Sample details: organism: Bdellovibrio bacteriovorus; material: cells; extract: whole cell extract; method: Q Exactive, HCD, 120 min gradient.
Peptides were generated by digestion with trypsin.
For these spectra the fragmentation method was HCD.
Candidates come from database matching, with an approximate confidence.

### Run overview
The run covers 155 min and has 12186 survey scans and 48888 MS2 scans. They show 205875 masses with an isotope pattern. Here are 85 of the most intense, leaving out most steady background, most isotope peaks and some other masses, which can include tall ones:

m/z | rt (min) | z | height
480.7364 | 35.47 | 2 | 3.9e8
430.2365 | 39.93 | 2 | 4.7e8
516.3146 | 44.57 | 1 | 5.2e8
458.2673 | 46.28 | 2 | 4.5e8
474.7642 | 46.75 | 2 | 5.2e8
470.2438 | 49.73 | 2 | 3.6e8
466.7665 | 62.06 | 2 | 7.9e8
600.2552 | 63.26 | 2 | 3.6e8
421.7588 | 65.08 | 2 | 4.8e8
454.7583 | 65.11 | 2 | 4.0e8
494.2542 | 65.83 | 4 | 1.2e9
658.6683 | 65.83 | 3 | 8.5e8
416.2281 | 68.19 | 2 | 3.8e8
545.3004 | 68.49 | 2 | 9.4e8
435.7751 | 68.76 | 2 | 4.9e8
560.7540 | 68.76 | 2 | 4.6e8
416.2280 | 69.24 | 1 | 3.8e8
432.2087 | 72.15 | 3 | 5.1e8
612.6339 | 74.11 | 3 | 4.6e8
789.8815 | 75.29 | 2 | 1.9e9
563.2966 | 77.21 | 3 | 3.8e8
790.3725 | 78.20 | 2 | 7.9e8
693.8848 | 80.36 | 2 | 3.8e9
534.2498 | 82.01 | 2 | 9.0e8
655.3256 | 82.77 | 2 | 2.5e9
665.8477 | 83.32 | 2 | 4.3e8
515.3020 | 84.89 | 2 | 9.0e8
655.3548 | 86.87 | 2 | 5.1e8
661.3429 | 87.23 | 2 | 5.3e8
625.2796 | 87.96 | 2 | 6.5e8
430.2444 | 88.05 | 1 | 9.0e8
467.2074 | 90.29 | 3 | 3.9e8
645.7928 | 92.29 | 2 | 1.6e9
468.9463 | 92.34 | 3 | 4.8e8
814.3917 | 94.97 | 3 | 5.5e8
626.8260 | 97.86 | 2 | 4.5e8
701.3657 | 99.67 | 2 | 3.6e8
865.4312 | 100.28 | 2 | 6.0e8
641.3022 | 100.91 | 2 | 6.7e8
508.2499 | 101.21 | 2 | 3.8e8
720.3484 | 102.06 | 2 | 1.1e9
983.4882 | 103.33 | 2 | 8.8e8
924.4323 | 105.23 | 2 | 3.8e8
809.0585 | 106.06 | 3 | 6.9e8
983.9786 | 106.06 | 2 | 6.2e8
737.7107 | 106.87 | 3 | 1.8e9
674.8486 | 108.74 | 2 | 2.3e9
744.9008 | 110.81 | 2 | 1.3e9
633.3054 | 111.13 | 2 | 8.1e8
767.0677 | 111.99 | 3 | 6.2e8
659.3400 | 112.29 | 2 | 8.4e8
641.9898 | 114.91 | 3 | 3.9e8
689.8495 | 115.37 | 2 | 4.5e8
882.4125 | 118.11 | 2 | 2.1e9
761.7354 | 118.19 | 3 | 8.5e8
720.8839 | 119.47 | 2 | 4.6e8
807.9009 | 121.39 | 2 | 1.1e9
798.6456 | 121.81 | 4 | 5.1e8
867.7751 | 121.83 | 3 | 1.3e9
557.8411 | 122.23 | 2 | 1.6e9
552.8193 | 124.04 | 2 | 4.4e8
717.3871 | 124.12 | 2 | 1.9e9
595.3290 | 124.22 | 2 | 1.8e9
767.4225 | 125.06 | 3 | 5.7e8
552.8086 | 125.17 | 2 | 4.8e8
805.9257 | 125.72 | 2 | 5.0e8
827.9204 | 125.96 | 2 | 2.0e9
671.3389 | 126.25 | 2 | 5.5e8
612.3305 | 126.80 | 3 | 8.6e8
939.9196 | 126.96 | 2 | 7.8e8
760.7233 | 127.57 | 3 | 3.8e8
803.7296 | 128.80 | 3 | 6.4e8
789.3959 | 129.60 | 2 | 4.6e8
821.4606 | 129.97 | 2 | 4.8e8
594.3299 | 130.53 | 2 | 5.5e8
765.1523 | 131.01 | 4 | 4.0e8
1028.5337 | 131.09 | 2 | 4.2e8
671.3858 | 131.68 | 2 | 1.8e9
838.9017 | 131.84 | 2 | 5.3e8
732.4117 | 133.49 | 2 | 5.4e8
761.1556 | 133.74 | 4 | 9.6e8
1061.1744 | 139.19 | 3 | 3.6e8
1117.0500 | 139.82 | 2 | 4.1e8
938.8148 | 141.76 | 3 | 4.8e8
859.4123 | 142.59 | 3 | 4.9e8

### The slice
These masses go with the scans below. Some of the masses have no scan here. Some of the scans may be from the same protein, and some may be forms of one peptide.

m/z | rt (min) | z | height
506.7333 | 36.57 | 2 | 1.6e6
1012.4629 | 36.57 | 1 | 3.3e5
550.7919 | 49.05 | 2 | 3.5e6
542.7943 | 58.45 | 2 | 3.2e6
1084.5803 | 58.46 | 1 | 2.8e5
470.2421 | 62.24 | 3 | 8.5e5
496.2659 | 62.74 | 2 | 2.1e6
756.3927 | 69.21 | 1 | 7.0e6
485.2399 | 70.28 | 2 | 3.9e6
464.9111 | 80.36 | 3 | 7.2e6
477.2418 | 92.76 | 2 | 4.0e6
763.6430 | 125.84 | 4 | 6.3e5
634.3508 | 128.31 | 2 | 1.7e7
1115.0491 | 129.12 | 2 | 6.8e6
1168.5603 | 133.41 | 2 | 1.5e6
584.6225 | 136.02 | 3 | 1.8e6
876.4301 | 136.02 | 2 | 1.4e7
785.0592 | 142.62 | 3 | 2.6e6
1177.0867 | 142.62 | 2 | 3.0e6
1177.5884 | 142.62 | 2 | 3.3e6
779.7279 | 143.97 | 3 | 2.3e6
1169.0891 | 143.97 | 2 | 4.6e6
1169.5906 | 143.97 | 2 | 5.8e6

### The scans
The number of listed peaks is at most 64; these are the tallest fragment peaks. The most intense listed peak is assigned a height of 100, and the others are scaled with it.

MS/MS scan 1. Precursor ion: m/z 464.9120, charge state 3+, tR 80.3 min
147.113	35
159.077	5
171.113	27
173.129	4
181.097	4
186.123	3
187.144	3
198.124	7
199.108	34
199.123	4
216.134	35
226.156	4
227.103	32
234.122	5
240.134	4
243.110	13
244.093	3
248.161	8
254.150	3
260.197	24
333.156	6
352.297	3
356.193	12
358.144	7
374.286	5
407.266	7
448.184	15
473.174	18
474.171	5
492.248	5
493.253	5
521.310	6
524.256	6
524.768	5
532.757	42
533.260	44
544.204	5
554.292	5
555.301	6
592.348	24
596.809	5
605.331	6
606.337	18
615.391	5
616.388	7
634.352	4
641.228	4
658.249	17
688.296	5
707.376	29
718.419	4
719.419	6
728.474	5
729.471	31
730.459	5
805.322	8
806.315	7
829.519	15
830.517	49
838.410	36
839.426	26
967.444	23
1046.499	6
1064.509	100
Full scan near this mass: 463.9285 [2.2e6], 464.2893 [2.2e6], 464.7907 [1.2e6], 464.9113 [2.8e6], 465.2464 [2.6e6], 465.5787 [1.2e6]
Fragment matches: 147.113 is y1 +K, 260.197 is y2 +L, 407.266 is y3 +F, 521.310 is y4 +N, 592.348 is y5 +A, 707.376 is y6 +D, 838.410 is y7 +M, 967.444 is y8 +E, 1064.509 is y9 +P, 532.757 is y9 2+, 596.809 is y10 2+ +K, 1046.499 is y9-H2O, 173.129 is a2, 333.156 is int(ANF), 358.144 is int(PEM), 448.184 is int(DANF), 473.174 is int(PEMD), 544.204 is int(PEMDA), 658.249 is int(PEMDAN), 533.260 is y9 2+ M+1
Ranked matches:
- ISKPEMDANFLK 0.99

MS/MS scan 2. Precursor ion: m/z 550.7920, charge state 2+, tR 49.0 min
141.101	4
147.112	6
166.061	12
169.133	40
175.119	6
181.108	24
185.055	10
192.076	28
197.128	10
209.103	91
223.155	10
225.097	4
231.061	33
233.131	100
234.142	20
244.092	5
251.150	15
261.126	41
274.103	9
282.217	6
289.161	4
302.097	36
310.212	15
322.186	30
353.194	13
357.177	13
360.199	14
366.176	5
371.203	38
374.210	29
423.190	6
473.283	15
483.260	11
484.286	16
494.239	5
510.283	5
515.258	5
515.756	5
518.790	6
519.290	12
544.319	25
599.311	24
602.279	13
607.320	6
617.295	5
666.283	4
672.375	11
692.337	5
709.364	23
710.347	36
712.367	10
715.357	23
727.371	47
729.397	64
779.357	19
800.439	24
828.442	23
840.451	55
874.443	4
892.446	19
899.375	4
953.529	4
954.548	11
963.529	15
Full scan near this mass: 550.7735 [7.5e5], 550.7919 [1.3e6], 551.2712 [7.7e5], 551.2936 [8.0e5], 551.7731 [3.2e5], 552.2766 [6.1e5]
Fragment matches: 147.112 is y1 +K, 234.142 is y2 +S, 371.203 is y3 +H, 484.286 is y4 +I, 599.311 is y5 +D, 727.371 is y6 +Q, 840.451 is y7 +I, 953.529 is y8 +L, 261.126 is b2 +M[+15.9949]L, 374.210 is b3 +I, 617.295 is b5 +QD, 353.194 is y3-H2O, 709.364 is y6-H2O, 710.347 is y6-NH3, 197.128 is b2-CH4SO, 310.212 is b3-CH4SO, 712.367 is b6-H2O, 233.131 is a2, 518.790 is p-CH4SO 2+, 357.177 is int(IQD), 366.176 is int(DIH)
Ranked matches:
- M[+15.9949]LIQDIHSK 0.99
Likely also present: DDAAGQAIANR [z=2] - 175.119 is y1, 231.061 is b2, 289.161 is y2, 302.097 is b3, 360.199 is y3, 473.283 is y4, 544.319 is y5, 672.375 is y6, 729.397 is y7, 800.439 is y8

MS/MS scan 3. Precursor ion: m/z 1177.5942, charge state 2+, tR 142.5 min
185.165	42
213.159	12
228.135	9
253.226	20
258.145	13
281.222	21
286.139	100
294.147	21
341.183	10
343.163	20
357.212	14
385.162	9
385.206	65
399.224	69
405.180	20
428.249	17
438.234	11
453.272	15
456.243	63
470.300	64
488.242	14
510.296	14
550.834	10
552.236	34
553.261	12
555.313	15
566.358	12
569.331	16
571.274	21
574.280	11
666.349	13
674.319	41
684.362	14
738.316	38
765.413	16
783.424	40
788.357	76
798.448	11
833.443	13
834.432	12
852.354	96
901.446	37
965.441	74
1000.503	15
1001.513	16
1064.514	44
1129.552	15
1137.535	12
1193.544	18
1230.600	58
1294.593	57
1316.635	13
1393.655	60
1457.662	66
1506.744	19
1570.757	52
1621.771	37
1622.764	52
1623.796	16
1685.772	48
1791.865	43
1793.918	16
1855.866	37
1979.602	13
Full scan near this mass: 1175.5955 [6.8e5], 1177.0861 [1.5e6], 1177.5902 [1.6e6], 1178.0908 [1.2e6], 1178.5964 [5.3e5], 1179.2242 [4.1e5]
Fragment matches: 294.147 is y2 +M[+15.9949]K, 552.236 is y4 +EE, 738.316 is y5 +W, 852.354 is y6 +N, 965.441 is y7 +I, 1064.514 is y8 +V, 1193.544 is y9 +E, 1294.593 is y10 +T, 1457.662 is y11 +Y, 1570.757 is y12 +L, 1685.772 is y13 +D, 1855.866 is y15 +GL, 213.159 is b2 +LV, 385.206 is b4 +DG, 555.313 is b6 +LG, 783.424 is b8 +LD, 405.180 is y3-H2O, 788.357 is y6-CH4SO, 901.446 is y7-CH4SO, 1000.503 is y8-CH4SO, 1129.552 is y9-CH4SO, 1230.600 is y10-CH4SO, 1393.655 is y11-CH4SO, 1506.744 is y12-CH4SO, 1621.771 is y13-CH4SO, 765.413 is b8-H2O, 185.165 is a2, 357.212 is a4, 228.135 is int(IN), 286.139 is int(DGL), 343.163 is int(DGLG), 399.224 is int(LGLD), 456.243 is int(EVIN), 1001.513 is y8-CH4SO M+1, 1622.764 is y13-CH4SO M+1
Ranked matches:
- LVDGLGLDLYTEVINWEEM[+15.9949]K as its M+1 isotope 0.90

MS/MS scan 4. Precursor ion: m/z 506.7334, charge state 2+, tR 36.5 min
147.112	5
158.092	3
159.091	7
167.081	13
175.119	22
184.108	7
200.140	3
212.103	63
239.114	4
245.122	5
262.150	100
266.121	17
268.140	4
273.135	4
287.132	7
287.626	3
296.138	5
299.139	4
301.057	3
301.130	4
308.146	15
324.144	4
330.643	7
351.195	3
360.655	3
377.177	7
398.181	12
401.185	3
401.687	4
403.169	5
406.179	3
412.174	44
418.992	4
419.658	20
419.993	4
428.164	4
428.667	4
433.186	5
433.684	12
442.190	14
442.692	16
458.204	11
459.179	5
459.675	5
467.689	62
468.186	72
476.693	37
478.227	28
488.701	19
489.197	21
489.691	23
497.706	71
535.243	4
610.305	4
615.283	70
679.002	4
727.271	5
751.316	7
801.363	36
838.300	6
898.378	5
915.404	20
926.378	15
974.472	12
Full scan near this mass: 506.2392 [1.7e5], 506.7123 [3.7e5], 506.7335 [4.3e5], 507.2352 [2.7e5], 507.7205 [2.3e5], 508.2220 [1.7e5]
Fragment matches: 175.119 is y1 +R, 262.150 is y2 +S, 377.177 is y3 +D, 478.227 is y4 +T, 615.283 is y5 +H, 308.146 is y5 2+, 801.363 is y6 +W, 401.185 is y6 2+, 915.404 is y7 +N, 458.204 is y7 2+, 212.103 is b2 +PN, 398.181 is b3 +W, 535.243 is b4 +H, 751.316 is b6 +TD, 158.092 is y1-NH3, 245.122 is y2-NH3, 299.139 is y5-H2O 2+, 898.378 is y7-NH3, 184.108 is a2, 239.114 is int(HT), 273.135 is int(NW-CO), 301.130 is int(NW), 324.144 is int(WH), 159.091 is immonium W
Ranked matches:
- PNWHTDSR 0.99

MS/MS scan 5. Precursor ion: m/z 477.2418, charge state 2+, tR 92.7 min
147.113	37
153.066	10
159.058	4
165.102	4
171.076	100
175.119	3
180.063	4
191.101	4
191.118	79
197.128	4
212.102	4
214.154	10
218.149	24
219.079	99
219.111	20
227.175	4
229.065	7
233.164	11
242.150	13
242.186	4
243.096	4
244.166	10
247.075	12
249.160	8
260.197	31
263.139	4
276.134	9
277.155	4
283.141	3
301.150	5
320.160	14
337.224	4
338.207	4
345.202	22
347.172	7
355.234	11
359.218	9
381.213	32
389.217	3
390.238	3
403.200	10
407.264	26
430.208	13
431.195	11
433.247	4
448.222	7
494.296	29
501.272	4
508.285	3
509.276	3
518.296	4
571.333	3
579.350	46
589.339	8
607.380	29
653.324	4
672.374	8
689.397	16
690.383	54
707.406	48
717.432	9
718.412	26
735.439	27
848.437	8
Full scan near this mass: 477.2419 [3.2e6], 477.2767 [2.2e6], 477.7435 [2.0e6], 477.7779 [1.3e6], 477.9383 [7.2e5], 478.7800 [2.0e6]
Fragment matches: 147.113 is y1 +K, 260.197 is y2 +L, 407.264 is y3 +F, 579.350 is y5 +TA, 707.406 is y6 +Q, 247.075 is b2 +DM, 242.186 is y2-H2O, 390.238 is y3-NH3, 689.397 is y6-H2O, 690.383 is y6-NH3, 345.202 is y6-H2O 2+, 229.065 is b2-H2O, 219.079 is a2, 283.141 is int(QTA-H2O), 301.150 is int(QTA), 320.160 is int(TAF), 433.247 is int(TAFL), 448.222 is int(QTAF)
Ranked matches:
- DMQTAFLK 0.98
Likely also present: AFQILYAK [z=2] - 218.149 is y2, 219.111 is b2, 347.172 is b3, 381.213 is y3, 494.296 is y4, 607.380 is y5, 735.439 is y6

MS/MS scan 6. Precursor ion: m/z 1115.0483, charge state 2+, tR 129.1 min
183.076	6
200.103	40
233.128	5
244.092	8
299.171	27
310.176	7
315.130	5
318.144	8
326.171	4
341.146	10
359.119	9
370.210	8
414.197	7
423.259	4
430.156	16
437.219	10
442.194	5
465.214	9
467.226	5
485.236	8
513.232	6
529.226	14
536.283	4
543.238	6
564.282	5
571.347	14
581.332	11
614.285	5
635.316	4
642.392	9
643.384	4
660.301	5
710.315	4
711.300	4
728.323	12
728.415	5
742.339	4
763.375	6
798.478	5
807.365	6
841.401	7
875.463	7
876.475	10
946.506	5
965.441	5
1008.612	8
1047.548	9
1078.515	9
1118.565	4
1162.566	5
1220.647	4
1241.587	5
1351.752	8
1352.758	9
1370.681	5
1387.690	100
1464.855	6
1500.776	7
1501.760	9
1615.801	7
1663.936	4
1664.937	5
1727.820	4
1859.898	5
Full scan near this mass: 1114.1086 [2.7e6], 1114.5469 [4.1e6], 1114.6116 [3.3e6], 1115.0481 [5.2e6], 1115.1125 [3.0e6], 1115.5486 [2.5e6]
Fragment matches: 310.176 is y2 +YK, 423.259 is y3 +L, 581.332 is y5 +SA, 875.463 is y7 +FF, 946.506 is y8 +A, 1047.548 is y9 +T, 1162.566 is y10 +D, 1387.690 is y12 +PQ, 1500.776 is y13 +I, 1615.801 is y14 +D, 200.103 is b2 +AQ, 299.171 is b3 +V, 370.210 is b4 +A, 485.236 is b5 +D, 728.323 is b7 +QD, 841.401 is b8 +I, 183.076 is b2-NH3, 467.226 is b5-H2O, 710.315 is b7-H2O, 711.300 is b7-NH3, 244.092 is int(DQ), 315.130 is int(ADQ), 326.171 is int(DIP), 341.146 is int(PQD), 359.119 is int(DQD), 414.197 is int(QVAD), 430.156 is int(ADQD), 442.194 is int(PQDT), 513.232 is int(PQDTA), 660.301 is int(PQDTAF), 876.475 is y7 M+1
Ranked matches:
- AQVADQDIPQDTAFFSALYK as its M+1 isotope 0.99

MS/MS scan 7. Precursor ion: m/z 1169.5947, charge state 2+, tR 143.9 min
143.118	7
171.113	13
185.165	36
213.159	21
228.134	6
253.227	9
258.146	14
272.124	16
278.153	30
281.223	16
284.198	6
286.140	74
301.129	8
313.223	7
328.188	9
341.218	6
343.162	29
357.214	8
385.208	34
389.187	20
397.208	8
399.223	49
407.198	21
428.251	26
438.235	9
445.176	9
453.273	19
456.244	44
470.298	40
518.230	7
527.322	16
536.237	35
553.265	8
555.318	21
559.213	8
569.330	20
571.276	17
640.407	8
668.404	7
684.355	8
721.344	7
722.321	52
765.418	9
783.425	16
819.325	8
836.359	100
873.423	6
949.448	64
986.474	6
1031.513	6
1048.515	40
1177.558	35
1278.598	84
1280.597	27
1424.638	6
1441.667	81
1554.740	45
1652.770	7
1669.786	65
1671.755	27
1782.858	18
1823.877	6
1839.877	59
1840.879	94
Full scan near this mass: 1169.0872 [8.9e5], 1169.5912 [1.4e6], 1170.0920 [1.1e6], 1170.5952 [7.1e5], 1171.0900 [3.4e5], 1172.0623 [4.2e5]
Fragment matches: 278.153 is y2 +MK, 407.198 is y3 +E, 536.237 is y4 +E, 722.321 is y5 +W, 836.359 is y6 +N, 949.448 is y7 +I, 1048.515 is y8 +V, 1177.558 is y9 +E, 1278.598 is y10 +T, 1441.667 is y11 +Y, 721.344 is y11 2+, 1554.740 is y12 +L, 1669.786 is y13 +D, 1782.858 is y14 +L, 1839.877 is y15 +G, 213.159 is b2 +LV, 328.188 is b3 +D, 385.208 is b4 +G, 555.318 is b6 +LG, 668.404 is b7 +L, 783.425 is b8 +D, 389.187 is y3-H2O, 518.230 is y4-H2O, 819.325 is y6-NH3, 1424.638 is y11-NH3, 1652.770 is y13-NH3, 765.418 is b8-H2O, 185.165 is a2, 357.214 is a4, 527.322 is a6, 640.407 is a7, 143.118 is int(GL-CO), 171.113 is int(GL), 228.134 is int(IN), 272.124 is int(VDG), 284.198 is int(LGL), 286.140 is int(DGL), 301.129 is int(NW), 341.218 is int(GLGL), 343.162 is int(DGLG), 399.223 is int(LGLD), 445.176 is int(WEE), 456.244 is int(EVIN), 559.213 is int(NWEE), 1840.879 is y15 M+1
Ranked matches:
- LVDGLGLDLYTEVINWEEMK as its M+1 isotope 0.99

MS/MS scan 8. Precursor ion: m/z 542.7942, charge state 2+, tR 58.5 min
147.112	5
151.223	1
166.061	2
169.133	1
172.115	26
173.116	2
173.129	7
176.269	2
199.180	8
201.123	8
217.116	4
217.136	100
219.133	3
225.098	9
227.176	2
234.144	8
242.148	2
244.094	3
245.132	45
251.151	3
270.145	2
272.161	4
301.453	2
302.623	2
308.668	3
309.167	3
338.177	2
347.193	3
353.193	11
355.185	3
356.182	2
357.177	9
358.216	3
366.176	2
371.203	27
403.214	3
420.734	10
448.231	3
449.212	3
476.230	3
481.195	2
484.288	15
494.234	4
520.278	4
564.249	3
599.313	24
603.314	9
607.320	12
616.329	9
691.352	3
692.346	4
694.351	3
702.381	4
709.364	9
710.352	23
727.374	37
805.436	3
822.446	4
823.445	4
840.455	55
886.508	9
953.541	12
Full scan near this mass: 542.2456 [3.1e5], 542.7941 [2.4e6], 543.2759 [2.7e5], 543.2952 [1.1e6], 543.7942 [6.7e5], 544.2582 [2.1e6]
Compared with scan 2, the neutral mass is about 16.00 Da lighter. Shared peaks include that scan's y1, y2, y3, y4, y5, y6, y7 and y8. Shifted by that mass: scan 2's b2 to 245.132, b3 to 358.216.
Fragment matches: 147.112 is y1 +K, 234.144 is y2 +S, 371.203 is y3 +H, 484.288 is y4 +I, 599.313 is y5 +D, 727.374 is y6 +Q, 840.455 is y7 +I, 420.734 is y7 2+, 953.541 is y8 +L, 245.132 is b2 +ML, 358.216 is b3 +I, 217.116 is y2-NH3, 353.193 is y3-H2O, 709.364 is y6-H2O, 710.352 is y6-NH3, 355.185 is y6-H2O 2+, 822.446 is y7-H2O, 217.136 is a2, 199.180 is int(LI-CO), 225.098 is int(HS), 227.176 is int(LI), 242.148 is int(IQ), 244.094 is int(QD), 251.151 is int(IH), 357.177 is int(IQD), 366.176 is int(DIH), 494.234 is int(QDIH), 823.445 is y7-H2O M+1
Ranked matches:
- MLIQDIHSK 0.99

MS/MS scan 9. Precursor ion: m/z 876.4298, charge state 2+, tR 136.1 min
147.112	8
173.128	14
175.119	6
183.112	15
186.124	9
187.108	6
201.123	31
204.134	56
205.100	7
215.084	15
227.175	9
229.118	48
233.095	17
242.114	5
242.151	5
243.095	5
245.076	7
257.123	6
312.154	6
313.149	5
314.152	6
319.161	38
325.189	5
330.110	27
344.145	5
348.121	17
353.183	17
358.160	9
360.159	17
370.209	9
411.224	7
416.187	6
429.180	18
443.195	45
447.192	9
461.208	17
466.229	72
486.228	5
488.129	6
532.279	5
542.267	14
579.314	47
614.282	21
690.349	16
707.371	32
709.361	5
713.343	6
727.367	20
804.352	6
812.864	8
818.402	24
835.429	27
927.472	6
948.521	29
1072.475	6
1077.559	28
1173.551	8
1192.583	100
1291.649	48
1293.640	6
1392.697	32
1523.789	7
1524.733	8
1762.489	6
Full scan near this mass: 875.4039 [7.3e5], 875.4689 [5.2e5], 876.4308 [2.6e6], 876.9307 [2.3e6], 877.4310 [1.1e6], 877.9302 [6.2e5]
Fragment matches: 147.112 is y1 +K, 204.134 is y2 +G, 319.161 is y3 +D, 466.229 is y4 +F, 579.314 is y5 +I, 707.371 is y6 +Q, 835.429 is y7 +Q, 948.521 is y8 +L, 1077.559 is y9 +E, 1192.583 is y10 +D, 1291.649 is y11 +V, 1392.697 is y12 +T, 229.118 is b2 +LD, 360.159 is b3 +M, 461.208 is b4 +T, 1173.551 is b10, 186.124 is y2-H2O, 187.108 is y2-NH3, 690.349 is y6-NH3, 818.402 is y7-NH3, 443.195 is b4-H2O, 542.267 is b5-H2O, 201.123 is a2, 205.100 is int(MT-CO), 215.084 is int(MT-H2O), 233.095 is int(MT), 242.151 is int(LQ), 245.076 is int(DE), 257.123 is int(QQ), 330.110 is int(DMT-H2O), 344.145 is int(VDE), 348.121 is int(DMT), 358.160 is int(DEL), 370.209 is int(LQQ), 447.192 is int(DMTV)
Ranked matches:
- LDMTVDELQQIFDGK 0.99

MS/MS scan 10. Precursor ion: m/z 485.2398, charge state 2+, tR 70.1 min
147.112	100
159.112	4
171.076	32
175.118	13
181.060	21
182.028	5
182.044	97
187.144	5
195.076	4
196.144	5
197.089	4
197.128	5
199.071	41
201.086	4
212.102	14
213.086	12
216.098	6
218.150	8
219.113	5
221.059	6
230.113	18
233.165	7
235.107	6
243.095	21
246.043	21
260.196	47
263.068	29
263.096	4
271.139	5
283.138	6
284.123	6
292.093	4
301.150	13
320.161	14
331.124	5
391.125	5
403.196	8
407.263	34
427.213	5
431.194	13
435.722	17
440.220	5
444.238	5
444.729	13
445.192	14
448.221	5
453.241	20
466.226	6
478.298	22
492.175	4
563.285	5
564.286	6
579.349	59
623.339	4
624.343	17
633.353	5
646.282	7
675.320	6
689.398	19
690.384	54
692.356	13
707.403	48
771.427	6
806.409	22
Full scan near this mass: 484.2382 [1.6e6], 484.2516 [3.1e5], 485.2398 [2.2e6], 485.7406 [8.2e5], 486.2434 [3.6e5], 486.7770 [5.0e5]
Relative to scan 5, the neutral mass is about 16.00 Da heavier. Recurring here: scan 5's y1, y2, y3, y5 and y6. Moved by the same mass: that scan's b2 to 263.068.
Fragment matches: 147.112 is y1 +K, 260.196 is y2 +L, 407.263 is y3 +F, 478.298 is y4 +A, 579.349 is y5 +T, 707.403 is y6 +Q, 263.068 is b2 +DM[+15.9949], 391.125 is b3 +Q, 492.175 is b4 +T, 689.398 is y6-H2O, 690.384 is y6-NH3, 199.071 is b2-CH4SO, 646.282 is b6-CH4SO, 453.241 is p-CH4SO 2+, 212.102 is int(QT-H2O), 219.113 is int(AF), 230.113 is int(QT), 283.138 is int(QTA-H2O), 301.150 is int(QTA), 320.161 is int(TAF)
Ranked matches:
- DM[+15.9949]QTAFLK 0.99

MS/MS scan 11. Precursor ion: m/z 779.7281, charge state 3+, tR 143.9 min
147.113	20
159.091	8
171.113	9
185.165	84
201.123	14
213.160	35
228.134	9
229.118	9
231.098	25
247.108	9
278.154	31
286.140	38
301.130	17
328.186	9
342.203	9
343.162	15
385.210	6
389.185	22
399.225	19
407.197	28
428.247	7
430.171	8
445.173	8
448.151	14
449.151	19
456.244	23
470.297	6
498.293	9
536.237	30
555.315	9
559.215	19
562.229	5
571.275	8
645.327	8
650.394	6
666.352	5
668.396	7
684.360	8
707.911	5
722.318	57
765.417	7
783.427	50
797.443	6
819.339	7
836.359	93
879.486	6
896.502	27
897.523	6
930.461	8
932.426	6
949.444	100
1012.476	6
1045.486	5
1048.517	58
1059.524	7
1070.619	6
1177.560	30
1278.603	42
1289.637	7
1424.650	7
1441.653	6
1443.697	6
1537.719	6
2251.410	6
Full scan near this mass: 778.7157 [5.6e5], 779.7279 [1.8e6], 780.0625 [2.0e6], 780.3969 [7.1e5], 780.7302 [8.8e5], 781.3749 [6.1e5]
Fragment matches: 147.113 is y1 +K, 278.154 is y2 +M, 407.197 is y3 +E, 536.237 is y4 +E, 722.318 is y5 +W, 836.359 is y6 +N, 949.444 is y7 +I, 1048.517 is y8 +V, 1177.560 is y9 +E, 1278.603 is y10 +T, 1441.653 is y11 +Y, 213.160 is b2 +LV, 328.186 is b3 +D, 385.210 is b4 +G, 498.293 is b5 +L, 555.315 is b6 +G, 668.396 is b7 +L, 783.427 is b8 +D, 896.502 is b9 +L, 389.185 is y3-H2O, 819.339 is y6-NH3, 932.426 is y7-NH3, 1424.650 is y11-NH3, 1537.719 is y12-NH3, 650.394 is b7-H2O, 765.417 is b8-H2O, 185.165 is a2, 470.297 is a5, 171.113 is int(GL), 201.123 is int(LD-CO), 228.134 is int(IN), 229.118 is int(LD), 231.098 is int(TE), 286.140 is int(DGL), 301.130 is int(NW), 342.203 is int(LDL), 343.162 is int(DGLG), 399.225 is int(LGLD), 430.171 is int(NWE), 445.173 is int(WEE), 456.244 is int(EVIN), 559.215 is int(NWEE), 159.091 is immonium W
Ranked matches:
- LVDGLGLDLYTEVINWEEMK 0.99

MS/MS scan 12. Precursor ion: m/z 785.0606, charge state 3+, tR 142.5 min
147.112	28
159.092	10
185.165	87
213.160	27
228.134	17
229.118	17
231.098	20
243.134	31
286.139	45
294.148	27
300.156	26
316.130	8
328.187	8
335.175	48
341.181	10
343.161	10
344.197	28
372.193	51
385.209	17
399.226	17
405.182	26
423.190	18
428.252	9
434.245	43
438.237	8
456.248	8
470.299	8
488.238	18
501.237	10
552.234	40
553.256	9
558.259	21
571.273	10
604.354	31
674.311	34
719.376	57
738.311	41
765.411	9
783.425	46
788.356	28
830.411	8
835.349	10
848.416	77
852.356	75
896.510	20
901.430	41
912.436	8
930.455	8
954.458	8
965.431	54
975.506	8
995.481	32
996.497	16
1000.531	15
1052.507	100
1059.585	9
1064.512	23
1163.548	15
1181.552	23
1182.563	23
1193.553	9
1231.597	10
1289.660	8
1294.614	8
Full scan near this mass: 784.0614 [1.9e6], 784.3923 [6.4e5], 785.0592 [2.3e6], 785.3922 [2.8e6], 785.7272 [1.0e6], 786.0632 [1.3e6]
Relative to scan 11, the neutral mass is about 16.00 Da heavier. Shared peaks include scan 11's b2, b3, b4, b8, b9 and y1. Moved by the same mass: that scan's y2 to 294.148, y3 to 423.190, y4 to 552.234, y5 to 738.311, y6 to 852.356.
Fragment matches: 147.112 is y1 +K, 294.148 is y2 +M[+15.9949], 423.190 is y3 +E, 552.234 is y4 +E, 738.311 is y5 +W, 852.356 is y6 +N, 965.431 is y7 +I, 1064.512 is y8 +V, 1193.553 is y9 +E, 1294.614 is y10 +T, 213.160 is b2 +LV, 328.187 is b3 +D, 385.209 is b4 +G, 783.425 is b8, 896.510 is b9 +L, 1059.585 is b10 +Y, 1289.660 is b12 +TE, 405.182 is y3-H2O, 488.238 is y4-CH4SO, 674.311 is y5-CH4SO, 788.356 is y6-CH4SO, 765.411 is b8-H2O, 185.165 is a2, 228.134 is int(GLG), 286.139 is int(DGL), 343.161 is int(DGLG), 399.226 is int(LGLD), 456.248 is int(EVIN), 159.092 is immonium W
Ranked matches:
- LVDGLGLDLYTEVINWEEM[+15.9949]K 0.99

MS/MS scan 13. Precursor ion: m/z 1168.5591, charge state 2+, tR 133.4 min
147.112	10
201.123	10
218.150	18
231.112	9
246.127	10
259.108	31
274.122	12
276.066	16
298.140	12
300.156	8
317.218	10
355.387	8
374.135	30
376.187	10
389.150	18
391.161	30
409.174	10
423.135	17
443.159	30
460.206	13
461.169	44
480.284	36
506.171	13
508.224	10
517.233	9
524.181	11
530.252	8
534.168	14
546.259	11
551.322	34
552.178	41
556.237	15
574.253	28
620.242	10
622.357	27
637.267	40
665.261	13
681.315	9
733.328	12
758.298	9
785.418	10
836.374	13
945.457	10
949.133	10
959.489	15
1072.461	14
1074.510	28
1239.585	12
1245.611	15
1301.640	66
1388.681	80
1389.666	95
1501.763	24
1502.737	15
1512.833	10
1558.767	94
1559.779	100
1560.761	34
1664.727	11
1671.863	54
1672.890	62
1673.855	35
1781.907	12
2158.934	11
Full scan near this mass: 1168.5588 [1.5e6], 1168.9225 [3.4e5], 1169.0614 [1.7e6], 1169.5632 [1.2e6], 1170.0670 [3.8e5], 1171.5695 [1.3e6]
Fragment matches: 147.112 is y1 +K, 218.150 is y2 +A, 317.218 is y3 +V, 480.284 is y4 +Y, 551.322 is y5 +A, 622.357 is y6 +A, 785.418 is y7 +Y, 959.489 is y9 +SS, 1074.510 is y10 +D, 1301.640 is y13 +GGL, 1388.681 is y14 +S, 1501.763 is y15 +L, 1558.767 is y16 +G, 1671.863 is y17 +I, 552.178 is b4, 665.261 is b5 +I, 201.123 is y2-NH3, 259.108 is b2-H2O, 374.135 is b3-H2O, 534.168 is b4-H2O, 524.181 is a4, 637.267 is a5, 246.127 is int(C[+57.0215]I-CO), 274.122 is int(C[+57.0215]I), 276.066 is int(DC[+57.0215]), 389.150 is int(DC[+57.0215]I), 409.174 is int(SSYA), 423.135 is int(FDC[+57.0215]), 1559.779 is y16 M+1
Ranked matches:
- EFDC[+57.0215]IIGLSGGLDSSYAAYVAK 0.99

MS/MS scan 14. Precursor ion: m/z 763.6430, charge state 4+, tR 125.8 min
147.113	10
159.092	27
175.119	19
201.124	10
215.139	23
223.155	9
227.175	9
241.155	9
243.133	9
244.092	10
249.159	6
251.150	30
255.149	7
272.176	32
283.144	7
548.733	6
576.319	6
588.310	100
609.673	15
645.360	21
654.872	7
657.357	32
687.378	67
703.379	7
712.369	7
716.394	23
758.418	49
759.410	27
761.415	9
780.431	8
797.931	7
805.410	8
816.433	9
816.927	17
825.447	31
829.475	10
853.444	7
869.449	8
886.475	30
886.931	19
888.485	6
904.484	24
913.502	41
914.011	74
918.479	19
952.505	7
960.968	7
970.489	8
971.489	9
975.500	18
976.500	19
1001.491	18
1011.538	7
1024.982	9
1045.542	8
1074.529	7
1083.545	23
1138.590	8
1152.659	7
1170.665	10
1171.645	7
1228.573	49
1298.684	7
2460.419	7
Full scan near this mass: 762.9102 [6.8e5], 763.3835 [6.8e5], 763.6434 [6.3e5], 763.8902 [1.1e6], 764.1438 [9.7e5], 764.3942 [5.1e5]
Fragment matches: 175.119 is y1 +R, 588.310 is y5, 687.378 is y6 +V, 758.418 is y7 +A, 886.475 is y8 +Q, 1001.491 is y9 +D, 243.133 is b2 +EI, 1170.665 is b10, 761.415 is b13 2+ +HVD, 825.447 is b15 2+ +AG, 918.479 is b16 2+ +W, 975.500 is b17 2+ +N, 1083.545 is b19 2+ +TD, 869.449 is y8-NH3, 1152.659 is b10-H2O, 645.360 is b11-H2O 2+, 816.433 is b15-H2O 2+, 816.927 is b15-NH3 2+, 1074.529 is b19-H2O 2+, 215.139 is a2, 227.175 is int(LL), 244.092 is int(DQ), 159.092 is immonium W
Ranked matches:
- EIMGLRPLLFHVDAGWNTDQAVGNIER 0.90

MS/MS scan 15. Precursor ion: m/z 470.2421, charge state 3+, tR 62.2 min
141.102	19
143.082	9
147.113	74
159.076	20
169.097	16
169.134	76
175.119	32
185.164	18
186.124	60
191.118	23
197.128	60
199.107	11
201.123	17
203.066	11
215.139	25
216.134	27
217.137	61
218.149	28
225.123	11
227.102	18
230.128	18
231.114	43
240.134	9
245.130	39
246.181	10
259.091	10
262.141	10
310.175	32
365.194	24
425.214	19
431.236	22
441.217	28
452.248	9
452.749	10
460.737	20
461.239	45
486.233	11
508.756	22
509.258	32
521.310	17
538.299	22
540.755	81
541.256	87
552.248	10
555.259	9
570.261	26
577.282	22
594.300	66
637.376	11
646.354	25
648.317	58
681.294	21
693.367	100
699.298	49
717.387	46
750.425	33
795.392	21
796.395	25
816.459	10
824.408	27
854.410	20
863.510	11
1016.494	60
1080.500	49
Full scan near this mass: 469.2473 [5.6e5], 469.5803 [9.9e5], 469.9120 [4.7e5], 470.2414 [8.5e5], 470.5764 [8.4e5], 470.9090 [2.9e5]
Compared with scan 1, this peptide measures about 15.99 Da heavier. Shared peaks include scan 1's y1 and y4. Shifted by that mass, divided by the ion's charge: scan 1's y7 to 854.410, y9 to 1080.500, y9 2+ to 540.755.
Fragment matches: 147.113 is y1 +K, 521.310 is y4 +NFL, 854.410 is y7 +M[+15.9949]DA, 1080.500 is y9 +PE, 540.755 is y9 2+, 648.317 is y11 2+ +SK, 201.123 is b2 +IS, 508.756 is y9-CH4SO 2+, 541.256 is y9 2+ M+1
Ranked matches:
- ISKPEM[+15.9949]DANFLK 0.99

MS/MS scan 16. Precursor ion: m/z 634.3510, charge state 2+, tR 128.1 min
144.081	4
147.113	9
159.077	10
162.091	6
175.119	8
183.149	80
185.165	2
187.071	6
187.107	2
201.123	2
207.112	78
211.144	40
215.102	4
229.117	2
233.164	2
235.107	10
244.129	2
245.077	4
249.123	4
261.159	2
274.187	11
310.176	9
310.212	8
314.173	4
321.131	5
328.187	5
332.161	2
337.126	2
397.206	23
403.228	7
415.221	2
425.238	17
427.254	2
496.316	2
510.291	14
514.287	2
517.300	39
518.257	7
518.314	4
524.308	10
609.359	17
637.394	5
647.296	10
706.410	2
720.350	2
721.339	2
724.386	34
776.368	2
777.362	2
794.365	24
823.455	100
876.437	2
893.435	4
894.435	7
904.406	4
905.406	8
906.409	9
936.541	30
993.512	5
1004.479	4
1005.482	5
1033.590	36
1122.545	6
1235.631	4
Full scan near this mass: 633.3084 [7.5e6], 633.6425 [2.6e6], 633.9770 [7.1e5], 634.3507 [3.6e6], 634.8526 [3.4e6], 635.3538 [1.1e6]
Fragment matches: 147.113 is y1 +K, 310.176 is y2 +Y, 397.206 is y3 +S, 510.291 is y4 +L, 609.359 is y5 +V, 724.386 is y6 +D, 823.455 is y7 +V, 936.541 is y8 +I, 1033.590 is y9 +P, 517.300 is y9 2+, 235.107 is b2 +SF, 332.161 is b3 +P, 403.228 is y7-H2O 2+, 207.112 is a2, 183.149 is int(PI-CO), 187.107 is int(VD-CO), 201.123 is int(LS), 211.144 is int(PI), 215.102 is int(VD), 310.212 is int(PIV), 314.173 is int(VDV), 328.187 is int(IVD), 415.221 is int(DVLS), 425.238 is int(PIVD), 427.254 is int(IVDV), 524.308 is int(PIVDV), 637.394 is int(PIVDVL)
Ranked matches:
- SFPIVDVLSYK 0.99

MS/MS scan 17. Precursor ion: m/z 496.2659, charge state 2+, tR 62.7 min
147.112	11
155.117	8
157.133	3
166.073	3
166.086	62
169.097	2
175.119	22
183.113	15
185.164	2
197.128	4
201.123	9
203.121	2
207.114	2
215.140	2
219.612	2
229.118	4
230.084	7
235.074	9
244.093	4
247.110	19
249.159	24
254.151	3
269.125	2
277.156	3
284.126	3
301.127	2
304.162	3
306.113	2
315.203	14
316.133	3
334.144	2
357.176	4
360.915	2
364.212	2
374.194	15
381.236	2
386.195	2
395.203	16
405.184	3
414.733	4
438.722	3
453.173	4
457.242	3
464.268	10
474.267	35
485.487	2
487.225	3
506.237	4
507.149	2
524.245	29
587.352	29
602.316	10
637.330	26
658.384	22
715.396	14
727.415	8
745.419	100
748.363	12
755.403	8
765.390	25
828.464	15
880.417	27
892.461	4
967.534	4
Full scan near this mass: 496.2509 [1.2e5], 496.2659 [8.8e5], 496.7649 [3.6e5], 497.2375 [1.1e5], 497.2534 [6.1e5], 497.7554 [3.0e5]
Fragment matches: 175.119 is y1 +R, 304.162 is y2 +E, 474.267 is y4 +GL, 587.352 is y5 +L, 658.384 is y6 +A, 745.419 is y7 +S, 892.461 is y8 +M[+15.9949], 247.110 is b2 +VM[+15.9949], 334.144 is b3 +S, 405.184 is b4 +A, 457.242 is y4-NH3, 727.415 is y7-H2O, 364.212 is y7-H2O 2+, 828.464 is y8-CH4SO, 183.113 is b2-CH4SO, 316.133 is b3-H2O, 464.268 is p-CH4SO 2+, 306.113 is int(M[+15.9949]SA)
Ranked matches:
- VM[+15.9949]SALGLER 0.99
Likely also present: LDQIEGYR [z=2] - 229.118 is b2, 357.176 is b3, 395.203 is y3, 524.245 is y4, 637.330 is y5, 765.390 is y6, 880.417 is y7

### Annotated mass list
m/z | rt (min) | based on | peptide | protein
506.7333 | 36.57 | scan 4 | PNWHTDSR | wbpG
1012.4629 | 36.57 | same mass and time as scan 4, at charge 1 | PNWHTDSR | wbpG
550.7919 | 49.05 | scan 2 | M[+15.9949]LIQDIHSK | wbpG
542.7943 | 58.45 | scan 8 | MLIQDIHSK | wbpG
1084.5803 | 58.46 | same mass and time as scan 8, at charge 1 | MLIQDIHSK | wbpG
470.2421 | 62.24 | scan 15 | ISKPEM[+15.9949]DANFLK | wbpG
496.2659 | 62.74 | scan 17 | VM[+15.9949]SALGLER | wbpG
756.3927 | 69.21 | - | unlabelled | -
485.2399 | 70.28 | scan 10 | DM[+15.9949]QTAFLK | wbpG
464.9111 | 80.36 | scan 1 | ISKPEMDANFLK | wbpG
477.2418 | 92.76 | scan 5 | DMQTAFLK | wbpG
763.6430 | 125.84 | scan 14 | EIMGLRPLLFHVDAGWNTDQAVGNIER | wbpG
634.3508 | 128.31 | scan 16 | SFPIVDVLSYK | wbpG
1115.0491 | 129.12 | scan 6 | AQVADQDIPQDTAFFSALYK as its M+1 isotope | wbpG
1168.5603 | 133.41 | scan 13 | EFDC[+57.0215]IIGLSGGLDSSYAAYVAK | wbpG
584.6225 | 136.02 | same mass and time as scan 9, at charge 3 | LDMTVDELQQIFDGK | wbpG
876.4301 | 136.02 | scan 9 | LDMTVDELQQIFDGK | wbpG
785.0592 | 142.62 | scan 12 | LVDGLGLDLYTEVINWEEM[+15.9949]K | wbpG
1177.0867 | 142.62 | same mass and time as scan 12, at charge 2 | LVDGLGLDLYTEVINWEEM[+15.9949]K | wbpG
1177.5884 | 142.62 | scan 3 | LVDGLGLDLYTEVINWEEM[+15.9949]K as its M+1 isotope | wbpG
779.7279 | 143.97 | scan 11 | LVDGLGLDLYTEVINWEEMK | wbpG
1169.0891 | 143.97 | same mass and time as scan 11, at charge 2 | LVDGLGLDLYTEVINWEEMK | wbpG
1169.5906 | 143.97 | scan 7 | LVDGLGLDLYTEVINWEEMK as its M+1 isotope | wbpG

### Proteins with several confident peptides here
- Scans 1, 2, 3, 4, 5, 6, 7, 8, 9, 10, 11, 12, 13, 14, 15, 16 and 17: 11 peptides of LPS biosynthesis protein WbpG (wbpG, Q6MME4). These scans cover residues 55-62, 82-178, 214-222, 230-240, 327-338, 348-362 and 382-390 of its 394 residues.